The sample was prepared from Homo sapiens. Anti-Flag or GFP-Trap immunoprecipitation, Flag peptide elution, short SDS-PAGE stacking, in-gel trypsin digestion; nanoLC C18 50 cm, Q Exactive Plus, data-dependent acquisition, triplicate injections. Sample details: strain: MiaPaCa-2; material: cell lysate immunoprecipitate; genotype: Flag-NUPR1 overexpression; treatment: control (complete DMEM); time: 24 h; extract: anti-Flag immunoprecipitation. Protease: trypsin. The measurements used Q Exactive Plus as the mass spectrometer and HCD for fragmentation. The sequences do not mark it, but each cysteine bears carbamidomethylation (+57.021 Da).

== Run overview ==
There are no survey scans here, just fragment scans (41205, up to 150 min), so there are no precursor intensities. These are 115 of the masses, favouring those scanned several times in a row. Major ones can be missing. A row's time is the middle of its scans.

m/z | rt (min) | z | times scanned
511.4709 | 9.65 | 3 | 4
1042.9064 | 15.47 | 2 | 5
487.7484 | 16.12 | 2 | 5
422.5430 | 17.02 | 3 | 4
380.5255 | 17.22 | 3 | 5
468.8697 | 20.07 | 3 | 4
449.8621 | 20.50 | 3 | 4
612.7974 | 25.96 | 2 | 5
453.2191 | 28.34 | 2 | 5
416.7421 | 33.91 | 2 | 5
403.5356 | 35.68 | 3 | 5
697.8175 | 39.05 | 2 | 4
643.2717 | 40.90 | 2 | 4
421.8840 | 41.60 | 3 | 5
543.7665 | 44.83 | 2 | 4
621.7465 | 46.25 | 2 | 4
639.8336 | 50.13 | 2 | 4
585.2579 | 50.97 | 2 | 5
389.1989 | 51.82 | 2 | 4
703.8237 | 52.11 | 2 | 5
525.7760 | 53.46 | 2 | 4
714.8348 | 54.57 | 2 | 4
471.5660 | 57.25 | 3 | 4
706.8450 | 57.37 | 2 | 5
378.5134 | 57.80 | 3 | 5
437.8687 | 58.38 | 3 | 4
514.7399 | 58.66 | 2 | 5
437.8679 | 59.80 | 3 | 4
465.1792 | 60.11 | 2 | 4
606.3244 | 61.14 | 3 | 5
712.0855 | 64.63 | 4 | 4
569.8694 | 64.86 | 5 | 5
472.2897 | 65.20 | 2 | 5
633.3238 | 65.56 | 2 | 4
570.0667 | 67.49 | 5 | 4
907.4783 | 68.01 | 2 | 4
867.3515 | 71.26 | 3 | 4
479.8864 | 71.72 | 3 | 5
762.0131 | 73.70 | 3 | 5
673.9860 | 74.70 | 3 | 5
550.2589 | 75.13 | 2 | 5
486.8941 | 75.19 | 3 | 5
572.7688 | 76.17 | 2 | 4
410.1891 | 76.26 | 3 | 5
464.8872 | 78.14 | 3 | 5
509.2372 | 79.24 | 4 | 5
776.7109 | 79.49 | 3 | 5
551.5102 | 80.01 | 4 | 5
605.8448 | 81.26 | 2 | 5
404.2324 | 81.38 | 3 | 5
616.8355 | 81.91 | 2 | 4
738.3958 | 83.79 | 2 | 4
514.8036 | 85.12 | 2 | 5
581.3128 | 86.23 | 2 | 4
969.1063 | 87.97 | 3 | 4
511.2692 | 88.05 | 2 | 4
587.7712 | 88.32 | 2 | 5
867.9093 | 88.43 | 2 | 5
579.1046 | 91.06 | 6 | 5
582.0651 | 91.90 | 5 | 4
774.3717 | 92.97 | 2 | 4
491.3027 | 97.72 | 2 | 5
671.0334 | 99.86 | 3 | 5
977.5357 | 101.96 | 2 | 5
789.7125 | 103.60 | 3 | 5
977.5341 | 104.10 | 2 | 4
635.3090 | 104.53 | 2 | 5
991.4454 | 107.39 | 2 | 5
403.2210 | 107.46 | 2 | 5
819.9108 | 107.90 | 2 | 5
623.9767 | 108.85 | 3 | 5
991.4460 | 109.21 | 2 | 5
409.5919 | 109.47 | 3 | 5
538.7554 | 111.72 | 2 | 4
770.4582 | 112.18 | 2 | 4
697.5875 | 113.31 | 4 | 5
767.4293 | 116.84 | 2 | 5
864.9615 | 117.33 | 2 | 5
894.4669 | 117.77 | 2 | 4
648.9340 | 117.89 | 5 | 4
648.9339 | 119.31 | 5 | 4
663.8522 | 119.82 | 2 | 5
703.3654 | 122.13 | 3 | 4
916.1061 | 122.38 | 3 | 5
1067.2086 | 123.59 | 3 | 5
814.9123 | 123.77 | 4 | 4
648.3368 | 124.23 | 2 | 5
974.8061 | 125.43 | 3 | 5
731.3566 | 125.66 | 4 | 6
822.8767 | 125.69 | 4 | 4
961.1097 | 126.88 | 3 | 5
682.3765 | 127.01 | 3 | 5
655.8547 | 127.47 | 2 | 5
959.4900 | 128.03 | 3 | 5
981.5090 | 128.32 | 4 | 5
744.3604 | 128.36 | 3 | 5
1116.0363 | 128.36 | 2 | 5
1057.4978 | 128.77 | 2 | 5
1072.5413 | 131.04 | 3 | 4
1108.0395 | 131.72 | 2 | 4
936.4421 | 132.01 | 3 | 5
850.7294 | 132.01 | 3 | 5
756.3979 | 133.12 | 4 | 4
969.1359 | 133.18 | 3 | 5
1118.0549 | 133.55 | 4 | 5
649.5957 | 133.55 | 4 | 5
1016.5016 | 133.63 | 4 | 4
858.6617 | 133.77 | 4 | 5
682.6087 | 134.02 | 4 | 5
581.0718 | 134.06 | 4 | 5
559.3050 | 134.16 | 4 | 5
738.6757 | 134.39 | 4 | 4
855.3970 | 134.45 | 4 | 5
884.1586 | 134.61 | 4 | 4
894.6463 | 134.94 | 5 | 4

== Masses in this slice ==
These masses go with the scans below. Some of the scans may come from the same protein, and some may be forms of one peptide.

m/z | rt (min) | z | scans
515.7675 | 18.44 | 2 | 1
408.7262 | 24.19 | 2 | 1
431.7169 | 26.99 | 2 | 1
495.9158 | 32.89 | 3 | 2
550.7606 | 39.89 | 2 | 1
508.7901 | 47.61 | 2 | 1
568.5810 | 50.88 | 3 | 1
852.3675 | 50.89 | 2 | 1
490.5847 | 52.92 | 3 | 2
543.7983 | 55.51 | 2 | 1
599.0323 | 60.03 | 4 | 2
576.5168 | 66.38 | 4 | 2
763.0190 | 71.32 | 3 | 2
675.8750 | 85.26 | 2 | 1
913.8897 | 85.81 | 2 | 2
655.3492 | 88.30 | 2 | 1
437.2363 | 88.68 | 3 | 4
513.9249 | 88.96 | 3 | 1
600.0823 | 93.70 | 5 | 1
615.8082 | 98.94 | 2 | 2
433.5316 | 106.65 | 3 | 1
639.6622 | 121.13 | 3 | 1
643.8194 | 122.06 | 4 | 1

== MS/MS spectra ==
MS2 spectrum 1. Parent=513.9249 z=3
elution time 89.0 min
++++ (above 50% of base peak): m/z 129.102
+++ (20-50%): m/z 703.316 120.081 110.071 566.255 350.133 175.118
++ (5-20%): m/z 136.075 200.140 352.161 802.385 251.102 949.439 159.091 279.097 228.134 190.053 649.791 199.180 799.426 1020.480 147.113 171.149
Assigned peaks: 110.071 -> imm H, 120.081 -> imm F, 136.075 -> imm Y, 175.118 -> y1, 251.102 -> int(DY-CO), 279.097 -> int(DY), 350.133 -> int(DYA), 352.161 -> y5^2, 566.255 -> y4, 649.791 -> y10^2, 703.316 -> y5, 802.385 -> y6, 949.439 -> y7, 1020.480 -> y8
Ranking: {"LKDYAFVHFEDR": "99%"}

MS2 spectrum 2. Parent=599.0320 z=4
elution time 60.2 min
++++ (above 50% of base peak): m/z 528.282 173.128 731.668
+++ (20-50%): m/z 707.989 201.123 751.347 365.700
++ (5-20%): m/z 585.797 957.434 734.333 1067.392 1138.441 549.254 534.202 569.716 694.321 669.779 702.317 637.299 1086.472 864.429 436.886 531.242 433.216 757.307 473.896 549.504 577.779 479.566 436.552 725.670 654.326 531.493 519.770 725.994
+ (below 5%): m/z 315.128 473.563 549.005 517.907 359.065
Assigned peaks: 173.128 -> a2, 201.123 -> b2, 365.700 -> y6^2, 436.552 -> y11^3, 436.886 -> y11^3 13C, 479.566 -> y12^3, 517.907 -> y13^3, 519.770 -> y9-NH3^2, 528.282 -> y9^2, 531.242 -> y18^4, 531.493 -> y18^4 13C, 549.005 -> y19^4, 549.254 -> y19^4 13C, 549.504 -> y19^4 13C2, 585.797 -> y10^2, 637.299 -> y16^3, 654.326 -> y11^2, 669.779 -> b12^2, 707.989 -> b19^3, 731.668 -> y19^3, 957.434 -> b9, 1086.472 -> b10
Ranking: {"SLAPDRSDDEHDPLDNTSRPR": "90%"}

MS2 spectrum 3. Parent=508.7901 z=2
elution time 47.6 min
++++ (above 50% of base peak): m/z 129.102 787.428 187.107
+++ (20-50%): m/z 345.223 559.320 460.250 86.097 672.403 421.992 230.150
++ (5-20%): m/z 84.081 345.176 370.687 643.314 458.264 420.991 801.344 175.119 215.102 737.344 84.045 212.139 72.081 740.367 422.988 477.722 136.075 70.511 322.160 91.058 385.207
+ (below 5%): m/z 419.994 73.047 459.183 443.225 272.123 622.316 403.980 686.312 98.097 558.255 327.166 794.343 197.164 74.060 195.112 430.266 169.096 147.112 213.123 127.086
Assigned peaks: 72.081 -> imm V, 74.060 -> a1, 84.081 -> imm K-NH3, 86.097 -> imm L/I, 175.119 -> y1, 187.107 -> int(VN(deam)-CO), 212.139 -> b2-H2O, 213.123 -> b2-NH3, 215.102 -> int(VN(deam)), 230.150 -> b2, 272.123 -> int(VN(deam)G), 327.166 -> b3-H2O, 345.176 -> b3, 345.223 -> y3, 385.207 -> int(IVN(deam)G), 430.266 -> a4, 443.225 -> y4-NH3, 458.264 -> b4, 460.250 -> y4, 559.320 -> y5, 672.403 -> y6, 787.428 -> y7
Ranking: {"TKDIVN(deam)GLR": "99%"}

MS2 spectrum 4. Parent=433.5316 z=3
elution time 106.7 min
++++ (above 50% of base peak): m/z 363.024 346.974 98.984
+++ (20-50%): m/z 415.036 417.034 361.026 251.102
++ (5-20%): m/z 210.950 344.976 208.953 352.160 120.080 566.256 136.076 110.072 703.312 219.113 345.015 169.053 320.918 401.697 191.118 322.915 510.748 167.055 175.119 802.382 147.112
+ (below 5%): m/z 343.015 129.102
Against scan 1, this peptide measures about 241.18 Da lighter. The peaks in common include that scan's y1, y4, y5, y5^2 and y6.
Assigned peaks: 110.072 -> imm H, 120.080 -> imm F, 136.076 -> imm Y, 175.119 -> y1, 251.102 -> a2, 352.160 -> y5^2, 401.697 -> y6^2, 510.748 -> y8^2, 566.256 -> y4, 703.312 -> y5, 802.382 -> y6
Ranking: {"DYAFVHFEDR": "99%"}

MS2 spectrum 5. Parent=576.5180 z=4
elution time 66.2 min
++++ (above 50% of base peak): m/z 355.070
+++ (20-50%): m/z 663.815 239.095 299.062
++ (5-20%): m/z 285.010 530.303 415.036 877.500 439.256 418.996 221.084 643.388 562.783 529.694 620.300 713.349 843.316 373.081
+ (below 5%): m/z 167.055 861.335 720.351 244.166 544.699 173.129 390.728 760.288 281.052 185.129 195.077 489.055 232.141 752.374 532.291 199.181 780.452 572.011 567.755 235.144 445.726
Assigned peaks: 232.141 -> y2, 390.728 -> y7^2, 439.256 -> y8^2, 530.303 -> y5, 562.783 -> y10^2, 572.011 -> precursor-H2O^4, 620.300 -> y11^2, 643.388 -> y6, 663.815 -> y12^2, 713.349 -> y13^2, 760.288 -> b6-NH3, 780.452 -> y7, 861.335 -> b7-NH3, 877.500 -> y8
Ranking: {"QM(ox)EKDETVSDCSPHIANIGR": "90%"}

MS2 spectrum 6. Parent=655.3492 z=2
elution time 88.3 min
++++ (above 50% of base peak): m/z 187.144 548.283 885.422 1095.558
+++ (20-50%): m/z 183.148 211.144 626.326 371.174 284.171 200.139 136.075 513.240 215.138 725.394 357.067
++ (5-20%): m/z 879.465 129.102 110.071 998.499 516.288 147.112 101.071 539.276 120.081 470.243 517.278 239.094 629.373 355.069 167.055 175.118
Assigned peaks: 110.071 -> imm H, 129.102 -> y1-H2O, 147.112 -> y1, 183.148 -> int(LP-CO), 187.144 -> a2, 211.144 -> int(LP), 215.138 -> b2, 284.171 -> y2, 371.174 -> int(PLC), 470.243 -> int(PLCV), 513.240 -> y5, 539.276 -> y10-H2O^2, 548.283 -> y10^2, 626.326 -> y6, 725.394 -> y7, 885.422 -> y8, 998.499 -> y9, 1095.558 -> y10
Ranking: {"TLPLCVIGGDHK": "99%"}

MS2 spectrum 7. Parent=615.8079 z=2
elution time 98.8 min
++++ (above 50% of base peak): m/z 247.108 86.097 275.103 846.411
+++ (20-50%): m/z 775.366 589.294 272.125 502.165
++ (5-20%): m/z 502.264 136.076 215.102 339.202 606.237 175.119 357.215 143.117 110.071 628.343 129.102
Assigned peaks: 86.097 -> imm L/I, 175.119 -> y1, 215.102 -> b2, 272.125 -> b3, 502.264 -> y4, 589.294 -> y5, 775.366 -> y6, 846.411 -> y7
Ranking: {"VDGIAWSPETR": "99%"}

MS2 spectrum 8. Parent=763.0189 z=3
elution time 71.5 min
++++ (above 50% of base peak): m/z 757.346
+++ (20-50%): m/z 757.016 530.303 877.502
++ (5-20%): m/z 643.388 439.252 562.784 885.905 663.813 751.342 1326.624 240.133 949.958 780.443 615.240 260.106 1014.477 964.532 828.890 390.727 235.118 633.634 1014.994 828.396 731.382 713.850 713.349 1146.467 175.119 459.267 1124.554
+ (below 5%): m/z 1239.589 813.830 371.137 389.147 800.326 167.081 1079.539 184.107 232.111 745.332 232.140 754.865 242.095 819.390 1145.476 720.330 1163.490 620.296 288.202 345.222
Against scan 5, the neutral mass is about 16.01 Da lighter. The peaks in common include scan 5's y7, y7^2, y8, y8^2, y10^2, y11^2, y12^2 and y13^2.
Assigned peaks: 175.119 -> y1, 232.111 -> a2, 232.140 -> y2, 235.118 -> int(PH), 242.095 -> b2-H2O, 260.106 -> b2, 345.222 -> y3, 371.137 -> b3-H2O, 389.147 -> b3, 390.727 -> y7^2, 439.252 -> y8^2, 459.267 -> y4, 530.303 -> y5, 562.784 -> y10^2, 615.240 -> b5-NH3, 620.296 -> y11^2, 633.634 -> y17^3, 643.388 -> y6, 663.813 -> y12^2, 713.349 -> y13^2, 713.850 -> y13^2 13C, 720.330 -> y19^3, 754.865 -> y14-H2O^2, 757.016 -> precursor-H2O^3, 757.346 -> precursor-NH3^3, 780.443 -> y7, 813.830 -> b14-H2O^2, 819.390 -> y15-H2O^2, 828.396 -> y15^2, 828.890 -> y15^2 13C, 877.502 -> y8, 885.905 -> y16^2, 949.958 -> y17^2, 964.532 -> y9, 1014.477 -> y18^2, 1124.554 -> y10, 1145.476 -> b10-H2O, 1146.467 -> b10-NH3, 1163.490 -> b10, 1239.589 -> y11, 1326.624 -> y12
Ranking: {"QMEKDETVSDCSPHIANIGR": "99%"}

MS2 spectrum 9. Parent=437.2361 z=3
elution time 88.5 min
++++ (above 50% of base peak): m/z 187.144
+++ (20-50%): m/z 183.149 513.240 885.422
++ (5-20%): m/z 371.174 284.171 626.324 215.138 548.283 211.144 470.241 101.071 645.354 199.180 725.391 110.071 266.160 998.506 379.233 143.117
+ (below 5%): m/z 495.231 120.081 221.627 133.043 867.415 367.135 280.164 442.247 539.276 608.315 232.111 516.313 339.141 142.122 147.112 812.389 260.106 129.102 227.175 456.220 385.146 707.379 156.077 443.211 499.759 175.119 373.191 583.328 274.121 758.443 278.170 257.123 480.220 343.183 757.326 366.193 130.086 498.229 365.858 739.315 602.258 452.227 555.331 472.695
The same neutral mass as scan 6, in a different charge state and at about the same time. Shared peaks include that scan's y1, y2, y5, y6, y7, y8, y9 and y10^2.
Assigned peaks: 110.071 -> imm H, 129.102 -> y1-H2O, 130.086 -> y1-NH3, 133.043 -> imm C(cam), 147.112 -> y1, 183.149 -> int(LP-CO), 187.144 -> a2, 211.144 -> int(LP), 215.138 -> b2, 232.111 -> int(CV-CO), 257.123 -> y5^2, 260.106 -> int(CV), 266.160 -> y2-H2O, 274.121 -> int(LC), 284.171 -> y2, 365.858 -> y10^3, 366.193 -> y10^3 13C, 367.135 -> int(GGDH), 371.174 -> int(PLC), 373.191 -> int(LCV), 443.211 -> y8^2, 456.220 -> y4, 470.241 -> int(PLCV), 495.231 -> y5-H2O, 499.759 -> y9^2, 513.240 -> y5, 539.276 -> y10-H2O^2, 548.283 -> y10^2, 583.328 -> int(PLCVI), 608.315 -> y6-H2O, 626.324 -> y6, 707.379 -> y7-H2O, 725.391 -> y7, 867.415 -> y8-H2O, 885.422 -> y8, 998.506 -> y9
Ranking: {"TLPLCVIGGDHK": "99%"}

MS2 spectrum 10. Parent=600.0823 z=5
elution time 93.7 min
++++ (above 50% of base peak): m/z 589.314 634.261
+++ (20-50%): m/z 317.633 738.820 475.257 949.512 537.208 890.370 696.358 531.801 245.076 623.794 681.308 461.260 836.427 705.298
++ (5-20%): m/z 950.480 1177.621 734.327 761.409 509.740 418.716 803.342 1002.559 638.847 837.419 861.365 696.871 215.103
Assigned peaks: 215.103 -> int(DV), 245.076 -> int(DE), 317.633 -> y5^2, 418.716 -> b8^2, 475.257 -> b9^2, 509.740 -> y9^2, 531.801 -> b10^2, 537.208 -> y4, 589.314 -> b11^2, 623.794 -> y11^2, 634.261 -> y5, 638.847 -> b12^2, 681.308 -> y12^2, 696.358 -> b13^2, 705.298 -> y6, 738.820 -> y13^2, 803.342 -> y14^2, 836.427 -> b8, 890.370 -> y8, 949.512 -> b9, 1177.621 -> b11
Ranking: {"VKLDHDGAILDVDEDDVEKANAPSCDR": "99%"}

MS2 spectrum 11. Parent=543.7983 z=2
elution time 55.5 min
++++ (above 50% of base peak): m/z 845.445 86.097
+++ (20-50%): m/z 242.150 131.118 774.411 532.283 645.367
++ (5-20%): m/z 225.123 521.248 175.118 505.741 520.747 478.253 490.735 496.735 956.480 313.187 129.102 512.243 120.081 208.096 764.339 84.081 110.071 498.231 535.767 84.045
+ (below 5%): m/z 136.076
Assigned peaks: 84.045 -> imm E-H2O, 86.097 -> imm L/I, 175.118 -> y1, 225.123 -> b2-NH3, 242.150 -> b2, 313.187 -> b3, 478.253 -> y9-H2O^2, 532.283 -> y5, 645.367 -> y6, 774.411 -> y7, 845.445 -> y8, 956.480 -> y9-NH3
Ranking: {"LQAEISQAAR": "99%"}

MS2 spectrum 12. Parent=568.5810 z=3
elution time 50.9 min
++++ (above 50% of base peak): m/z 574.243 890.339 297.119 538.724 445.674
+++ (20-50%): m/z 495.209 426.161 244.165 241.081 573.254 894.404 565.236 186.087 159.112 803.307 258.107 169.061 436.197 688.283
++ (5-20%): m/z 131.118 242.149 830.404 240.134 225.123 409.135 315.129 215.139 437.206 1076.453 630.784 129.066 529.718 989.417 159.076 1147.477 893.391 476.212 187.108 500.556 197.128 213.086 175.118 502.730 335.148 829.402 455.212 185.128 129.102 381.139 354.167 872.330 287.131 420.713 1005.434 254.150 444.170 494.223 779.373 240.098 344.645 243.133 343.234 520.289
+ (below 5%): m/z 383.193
Assigned peaks: 159.076 -> a2, 159.112 -> int(SV-CO), 169.061 -> b2-H2O, 175.118 -> y1, 185.128 -> int(IA), 186.087 -> int(GQ), 187.108 -> int(SV), 215.139 -> int(EI-CO), 225.123 -> int(EI-H2O), 240.098 -> int(QE-H2O), 243.133 -> int(EI), 258.107 -> int(QE), 287.131 -> y4^2, 297.119 -> b3-H2O, 315.129 -> b3, 335.148 -> y2, 344.645 -> y5^2, 426.161 -> b4-H2O, 436.197 -> y3, 444.170 -> b4, 445.674 -> y7^2, 495.209 -> y8^2, 529.718 -> y9-H2O^2, 538.724 -> y9^2, 565.236 -> y10-H2O^2, 573.254 -> y4, 574.243 -> y10^2, 630.784 -> y11^2, 688.283 -> y5, 803.307 -> y6, 872.330 -> y7-H2O, 890.339 -> y7, 989.417 -> y8, 1147.477 -> y10
Ranking: {"EGQEIASVSDDHTCR": "99%"}

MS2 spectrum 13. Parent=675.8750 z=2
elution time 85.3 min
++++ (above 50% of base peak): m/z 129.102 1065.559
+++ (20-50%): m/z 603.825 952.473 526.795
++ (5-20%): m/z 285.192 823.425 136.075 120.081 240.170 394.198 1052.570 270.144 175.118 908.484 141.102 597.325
Assigned peaks: 120.081 -> imm F, 175.118 -> y1, 823.425 -> y6, 952.473 -> y7, 1065.559 -> y8
Ranking: {"KRLEEFQLMR picked at isotope +1": "70%"}

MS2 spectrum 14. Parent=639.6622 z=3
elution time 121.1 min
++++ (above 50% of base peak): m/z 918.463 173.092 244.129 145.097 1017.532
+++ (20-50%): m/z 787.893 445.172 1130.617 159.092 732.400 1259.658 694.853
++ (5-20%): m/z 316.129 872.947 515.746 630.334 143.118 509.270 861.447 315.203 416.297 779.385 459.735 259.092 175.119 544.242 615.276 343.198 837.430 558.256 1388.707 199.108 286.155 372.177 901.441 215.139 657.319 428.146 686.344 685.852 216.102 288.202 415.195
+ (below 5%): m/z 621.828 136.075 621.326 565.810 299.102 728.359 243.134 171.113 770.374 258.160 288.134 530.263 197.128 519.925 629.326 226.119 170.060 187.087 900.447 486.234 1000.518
Assigned peaks: 143.118 -> int(AV-CO), 145.097 -> a2, 159.092 -> imm W, 171.113 -> int(AV), 173.092 -> b2, 175.119 -> y1, 215.139 -> int(EI-CO), 226.119 -> b3-H2O, 243.134 -> int(EI), 244.129 -> b3, 258.160 -> int(VW-CO), 259.092 -> int(EE), 286.155 -> int(VW), 288.134 -> int(WE-CO), 288.202 -> y2, 315.203 -> a4, 316.129 -> int(WE), 343.198 -> b4, 372.177 -> int(EEI), 415.195 -> int(VWE), 416.297 -> y3, 445.172 -> int(WEE), 459.735 -> y8^2, 486.234 -> int(AVWE), 509.270 -> y9^2, 544.242 -> int(VWEE), 558.256 -> int(WEEI), 565.810 -> y10^2, 621.326 -> y11-H2O^2, 621.828 -> y11-H2O^2 13C, 630.334 -> y11^2, 685.852 -> y12-H2O^2, 686.344 -> y12-NH3^2, 694.853 -> y12^2, 732.400 -> y6, 779.385 -> y13-NH3^2, 787.893 -> y13^2, 837.430 -> y14^2, 861.447 -> y7, 872.947 -> y15^2, 900.447 -> b8, 901.441 -> y8-NH3, 918.463 -> y8, 1017.532 -> y9, 1130.617 -> y10, 1259.658 -> y11, 1388.707 -> y12
Ranking: {"TAAVWEEIVGESNDKLR": "99%"}

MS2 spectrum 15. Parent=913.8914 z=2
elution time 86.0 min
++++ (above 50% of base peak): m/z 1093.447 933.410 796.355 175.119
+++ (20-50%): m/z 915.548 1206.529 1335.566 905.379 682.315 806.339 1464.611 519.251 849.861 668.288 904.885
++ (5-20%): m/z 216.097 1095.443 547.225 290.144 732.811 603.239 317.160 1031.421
Assigned peaks: 175.119 -> y1, 216.097 -> b3, 290.144 -> y2, 519.251 -> y4, 547.225 -> y8^2, 603.239 -> b6-H2O, 668.288 -> y10^2, 682.315 -> y5, 732.811 -> y11^2, 796.355 -> y6, 806.339 -> y12^2, 849.861 -> y13^2, 904.885 -> precursor-H2O^2, 905.379 -> precursor-NH3^2, 933.410 -> y7, 1031.421 -> b9, 1093.447 -> y8, 1206.529 -> y9, 1335.566 -> y10, 1464.611 -> y11
Ranking: {"GASFEELCHNYTQDR": "99%"}

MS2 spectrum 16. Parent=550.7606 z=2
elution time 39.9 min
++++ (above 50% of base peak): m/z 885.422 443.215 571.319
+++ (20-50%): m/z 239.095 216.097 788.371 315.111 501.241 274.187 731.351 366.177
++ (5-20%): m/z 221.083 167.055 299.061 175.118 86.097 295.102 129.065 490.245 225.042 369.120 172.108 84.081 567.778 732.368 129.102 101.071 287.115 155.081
Assigned peaks: 155.081 -> int(PG), 175.118 -> y1, 216.097 -> b2, 274.187 -> y2, 315.111 -> int(PGC), 366.177 -> y6^2, 443.215 -> y8^2, 571.319 -> y5, 731.351 -> y6, 788.371 -> y7, 885.422 -> y8
Ranking: {"TNPGCPAEVR": "99%"}

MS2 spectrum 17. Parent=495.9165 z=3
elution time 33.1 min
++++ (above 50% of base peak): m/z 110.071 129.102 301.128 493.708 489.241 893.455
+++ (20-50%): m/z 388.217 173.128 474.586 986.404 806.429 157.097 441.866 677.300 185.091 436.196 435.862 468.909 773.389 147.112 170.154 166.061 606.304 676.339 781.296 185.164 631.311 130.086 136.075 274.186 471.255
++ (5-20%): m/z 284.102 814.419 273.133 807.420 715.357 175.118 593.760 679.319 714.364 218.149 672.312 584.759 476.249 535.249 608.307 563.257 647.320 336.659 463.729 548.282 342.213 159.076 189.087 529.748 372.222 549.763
Assigned peaks: 110.071 -> imm H, 129.102 -> y1-H2O, 130.086 -> y1-NH3, 147.112 -> y1, 336.659 -> y6^2, 388.217 -> y4, 471.255 -> y5-CH4SO, 476.249 -> b9^2, 529.748 -> y10^2, 535.249 -> y5, 549.763 -> b10^2, 608.307 -> y6-CH4SO, 647.320 -> y13-CH4SO^2, 672.312 -> y6, 679.319 -> y13^2, 715.357 -> b7, 814.419 -> b8
Ranking: {"KGEITGEVHM(ox)PSGK": "99%"}

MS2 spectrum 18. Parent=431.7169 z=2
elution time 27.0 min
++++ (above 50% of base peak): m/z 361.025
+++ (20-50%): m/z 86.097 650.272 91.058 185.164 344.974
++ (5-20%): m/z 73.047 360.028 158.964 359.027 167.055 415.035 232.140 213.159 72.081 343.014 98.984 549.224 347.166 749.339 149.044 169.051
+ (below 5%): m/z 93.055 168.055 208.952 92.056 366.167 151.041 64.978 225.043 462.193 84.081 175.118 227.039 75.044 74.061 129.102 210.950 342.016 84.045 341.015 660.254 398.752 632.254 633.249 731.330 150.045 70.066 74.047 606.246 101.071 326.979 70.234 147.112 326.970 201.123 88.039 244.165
Assigned peaks: 72.081 -> imm V, 74.061 -> imm T, 86.097 -> imm L/I, 88.039 -> imm D, 175.118 -> y1, 185.164 -> a2, 213.159 -> b2, 232.140 -> y2, 347.166 -> y3, 366.167 -> y7-H2O^2, 462.193 -> y4, 549.224 -> y5, 633.249 -> y6-NH3, 650.272 -> y6, 731.330 -> y7-H2O, 749.339 -> y7
Ranking: {"IVTSDDGR": "99%"}

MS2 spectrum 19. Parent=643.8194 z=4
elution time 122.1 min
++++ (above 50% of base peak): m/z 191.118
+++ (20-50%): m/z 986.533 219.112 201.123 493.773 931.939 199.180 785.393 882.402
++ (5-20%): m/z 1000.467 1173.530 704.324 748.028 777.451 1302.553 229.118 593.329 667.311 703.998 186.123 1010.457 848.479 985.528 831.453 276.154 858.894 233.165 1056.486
Assigned peaks: 191.118 -> a2, 201.123 -> int(VE-CO), 219.112 -> b2, 229.118 -> int(VE), 276.154 -> y2, 593.329 -> y5, 667.311 -> y16^3, 785.393 -> y19^3, 882.402 -> y7, 931.939 -> y15^2, 1000.467 -> y16^2, 1010.457 -> y8, 1173.530 -> y9, 1302.553 -> y10
Ranking: {"AFIIQHFADKVEYQCEGFLEK": "90%"}

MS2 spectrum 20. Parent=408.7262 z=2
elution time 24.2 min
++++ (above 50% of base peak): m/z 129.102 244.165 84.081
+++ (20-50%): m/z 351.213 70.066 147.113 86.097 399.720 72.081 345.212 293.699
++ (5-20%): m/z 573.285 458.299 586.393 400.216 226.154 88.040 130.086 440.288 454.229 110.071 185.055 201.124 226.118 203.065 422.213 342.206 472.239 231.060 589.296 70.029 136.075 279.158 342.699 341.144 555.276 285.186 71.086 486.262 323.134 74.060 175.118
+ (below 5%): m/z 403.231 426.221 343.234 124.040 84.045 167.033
Assigned peaks: 70.066 -> imm P, 74.060 -> imm T, 84.081 -> imm K-NH3, 86.097 -> imm L/I, 88.040 -> a1, 129.102 -> y1-H2O, 130.086 -> y1-NH3, 147.113 -> y1, 203.065 -> a2, 226.154 -> y2-H2O, 231.060 -> b2, 244.165 -> y2, 285.186 -> y5-NH3^2, 293.699 -> y5^2, 341.144 -> b3-H2O, 342.206 -> y6-H2O^2, 342.699 -> y6-NH3^2, 343.234 -> int(KLT), 345.212 -> y3, 351.213 -> y6^2, 399.720 -> precursor-H2O^2, 400.216 -> precursor-NH3^2, 440.288 -> y4-H2O, 454.229 -> b4-H2O, 458.299 -> y4, 472.239 -> b4, 555.276 -> b5-H2O, 573.285 -> b5, 586.393 -> y5
Ranking: {"DDKLTPK": "99%"}

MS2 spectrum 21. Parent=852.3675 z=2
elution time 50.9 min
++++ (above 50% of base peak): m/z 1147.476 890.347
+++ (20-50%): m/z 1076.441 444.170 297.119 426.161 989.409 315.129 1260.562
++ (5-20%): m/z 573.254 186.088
Same neutral mass as scan 12, at another charge and at about the same time. Recurring here: that scan's b3, b4, y4, y7, y8 and y10.
Assigned peaks: 186.088 -> int(GQ), 297.119 -> b3-H2O, 315.129 -> b3, 426.161 -> b4-H2O, 444.170 -> b4, 573.254 -> y4, 890.347 -> y7, 989.409 -> y8, 1076.441 -> y9, 1147.476 -> y10, 1260.562 -> y11
Ranking: {"EGQEIASVSDDHTCR": "99%"}

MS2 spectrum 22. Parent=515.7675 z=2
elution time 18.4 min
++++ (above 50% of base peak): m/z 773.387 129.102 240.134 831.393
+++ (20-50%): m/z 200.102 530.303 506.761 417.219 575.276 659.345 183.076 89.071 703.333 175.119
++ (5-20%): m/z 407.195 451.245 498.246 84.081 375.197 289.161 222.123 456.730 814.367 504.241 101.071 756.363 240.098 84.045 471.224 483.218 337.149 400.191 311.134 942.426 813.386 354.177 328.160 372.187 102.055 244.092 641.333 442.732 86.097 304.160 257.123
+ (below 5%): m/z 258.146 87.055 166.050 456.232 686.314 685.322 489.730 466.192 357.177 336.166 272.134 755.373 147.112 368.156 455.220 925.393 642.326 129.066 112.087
Assigned peaks: 84.045 -> imm E-H2O, 84.081 -> imm K-NH3, 86.097 -> imm L/I, 87.055 -> imm N, 101.071 -> imm Q, 102.055 -> a1, 112.087 -> imm R-NH3, 175.119 -> y1, 240.134 -> b2-H2O, 244.092 -> int(NE), 258.146 -> b2, 272.134 -> y2-NH3, 289.161 -> y2, 354.177 -> b3-H2O, 357.177 -> int(NEI), 372.187 -> b3, 400.191 -> y3-NH3, 417.219 -> y3, 442.732 -> y7-NH3^2, 451.245 -> y7^2, 483.218 -> b4-H2O, 506.761 -> precursor-H2O^2, 530.303 -> y4, 641.333 -> y5-H2O, 659.345 -> y5, 755.373 -> y6-H2O, 756.363 -> y6-NH3, 773.387 -> y6
Ranking: {"EKNEIQNR": "99%"}
Probably mixed in: AQQQAEAER/2 at m/z 515.75, with 200.102 -> b2, 304.160 -> y2, 328.160 -> b3, 375.197 -> y3, 504.241 -> y4, 575.276 -> y5, 703.333 -> y6, 831.393 -> y7

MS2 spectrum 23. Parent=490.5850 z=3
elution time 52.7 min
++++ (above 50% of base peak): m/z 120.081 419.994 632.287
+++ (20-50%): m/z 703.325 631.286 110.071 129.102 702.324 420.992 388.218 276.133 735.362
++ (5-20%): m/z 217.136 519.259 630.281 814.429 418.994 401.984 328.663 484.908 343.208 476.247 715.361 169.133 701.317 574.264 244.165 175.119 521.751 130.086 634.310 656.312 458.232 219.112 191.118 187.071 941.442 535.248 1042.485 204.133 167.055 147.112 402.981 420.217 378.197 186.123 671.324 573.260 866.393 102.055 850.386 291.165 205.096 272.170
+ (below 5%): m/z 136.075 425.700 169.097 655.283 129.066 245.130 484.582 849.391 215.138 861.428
Relative to scan 17, the neutral mass is about 15.99 Da lighter. The peaks in common include that scan's b7, b8, b9^2, y1 and y4. Moved by the same mass, divided by the ion's charge: scan 17's y5 to 519.259, y6 to 656.312, y6^2 to 328.663, y10^2 to 521.751, y13^2 to 671.324.
Assigned peaks: 102.055 -> imm E, 110.071 -> imm H, 129.102 -> y1-H2O, 130.086 -> y1-NH3, 147.112 -> y1, 169.097 -> b2-NH3, 186.123 -> b2, 204.133 -> y2, 291.165 -> y3, 328.663 -> y6^2, 378.197 -> y7^2, 388.218 -> y4, 476.247 -> b9^2, 484.582 -> precursor-H2O^3, 484.908 -> precursor-NH3^3, 519.259 -> y5, 521.751 -> y10^2, 656.312 -> y6, 671.324 -> y13^2, 715.361 -> b7, 814.429 -> b8, 941.442 -> y9, 1042.485 -> y10
Ranking: {"KGEITGEVHMPSGK": "99%"}

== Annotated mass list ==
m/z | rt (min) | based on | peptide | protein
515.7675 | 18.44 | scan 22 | EKNEIQNR | MYO18A
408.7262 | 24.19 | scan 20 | DDKLTPK | EZR (or a close relative)
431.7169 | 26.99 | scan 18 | IVTSDDGR | NT5E
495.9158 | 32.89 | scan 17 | KGEITGEVHM(ox)PSGK | FLNB
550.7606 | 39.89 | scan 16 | TNPGCPAEVR | CTR9
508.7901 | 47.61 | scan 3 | TKDIVN(deam)GLR | CAPZB
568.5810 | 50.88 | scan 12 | EGQEIASVSDDHTCR | NUP37
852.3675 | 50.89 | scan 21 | EGQEIASVSDDHTCR | NUP37
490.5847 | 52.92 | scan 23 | KGEITGEVHMPSGK | FLNB
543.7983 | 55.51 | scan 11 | LQAEISQAAR | PRPF3
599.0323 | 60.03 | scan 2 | SLAPDRSDDEHDPLDNTSRPR | MYO18A
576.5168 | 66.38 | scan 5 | QM(ox)EKDETVSDCSPHIANIGR | CAPZB
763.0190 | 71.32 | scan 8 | QMEKDETVSDCSPHIANIGR | CAPZB
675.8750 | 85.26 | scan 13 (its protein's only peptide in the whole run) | KRLEEFQLMR picked at isotope +1 (uncertain) | RBM41, if the peptide is right (rests on one peptide)
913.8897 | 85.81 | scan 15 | GASFEELCHNYTQDR | MYO18A
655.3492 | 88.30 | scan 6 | TLPLCVIGGDHK | NUP37
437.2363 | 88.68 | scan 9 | TLPLCVIGGDHK | NUP37
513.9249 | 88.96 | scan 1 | LKDYAFVHFEDR | HNRNPR
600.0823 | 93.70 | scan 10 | VKLDHDGAILDVDEDDVEKANAPSCDR | MYO18A
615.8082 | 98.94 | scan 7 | VDGIAWSPETR | NUP37
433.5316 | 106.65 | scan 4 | DYAFVHFEDR | HNRNPR
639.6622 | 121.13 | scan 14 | TAAVWEEIVGESNDKLR | SEH1L
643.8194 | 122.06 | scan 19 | AFIIQHFADKVEYQCEGFLEK | MYO5A

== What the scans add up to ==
- Scans 1 and 4: 2 peptides of Heterogeneous nuclear ribonucleoprotein R (HNRNPR, O43390). These scans cover residues 373-384 of its 633 residues.
- Scans 2, 10, 15 and 22: 4 peptides of Unconventional myosin-XVIIIa (MYO18A, Q92614). These scans cover residues 380-406, 804-818, 1740-1747 and 2014-2034 of its 2054 residues.
- Scans 3, 5 and 8: 2 peptides of F-actin-capping protein subunit beta (CAPZB, P47756). These scans cover residues 196-215 and 236-244 of its 272 residues.
- Scans 6, 7, 9, 12 and 21: 3 peptides of Nucleoporin Nup37 (NUP37, Q8NFH4). These scans cover residues 75-85, 136-150 and 307-318 of its 326 residues.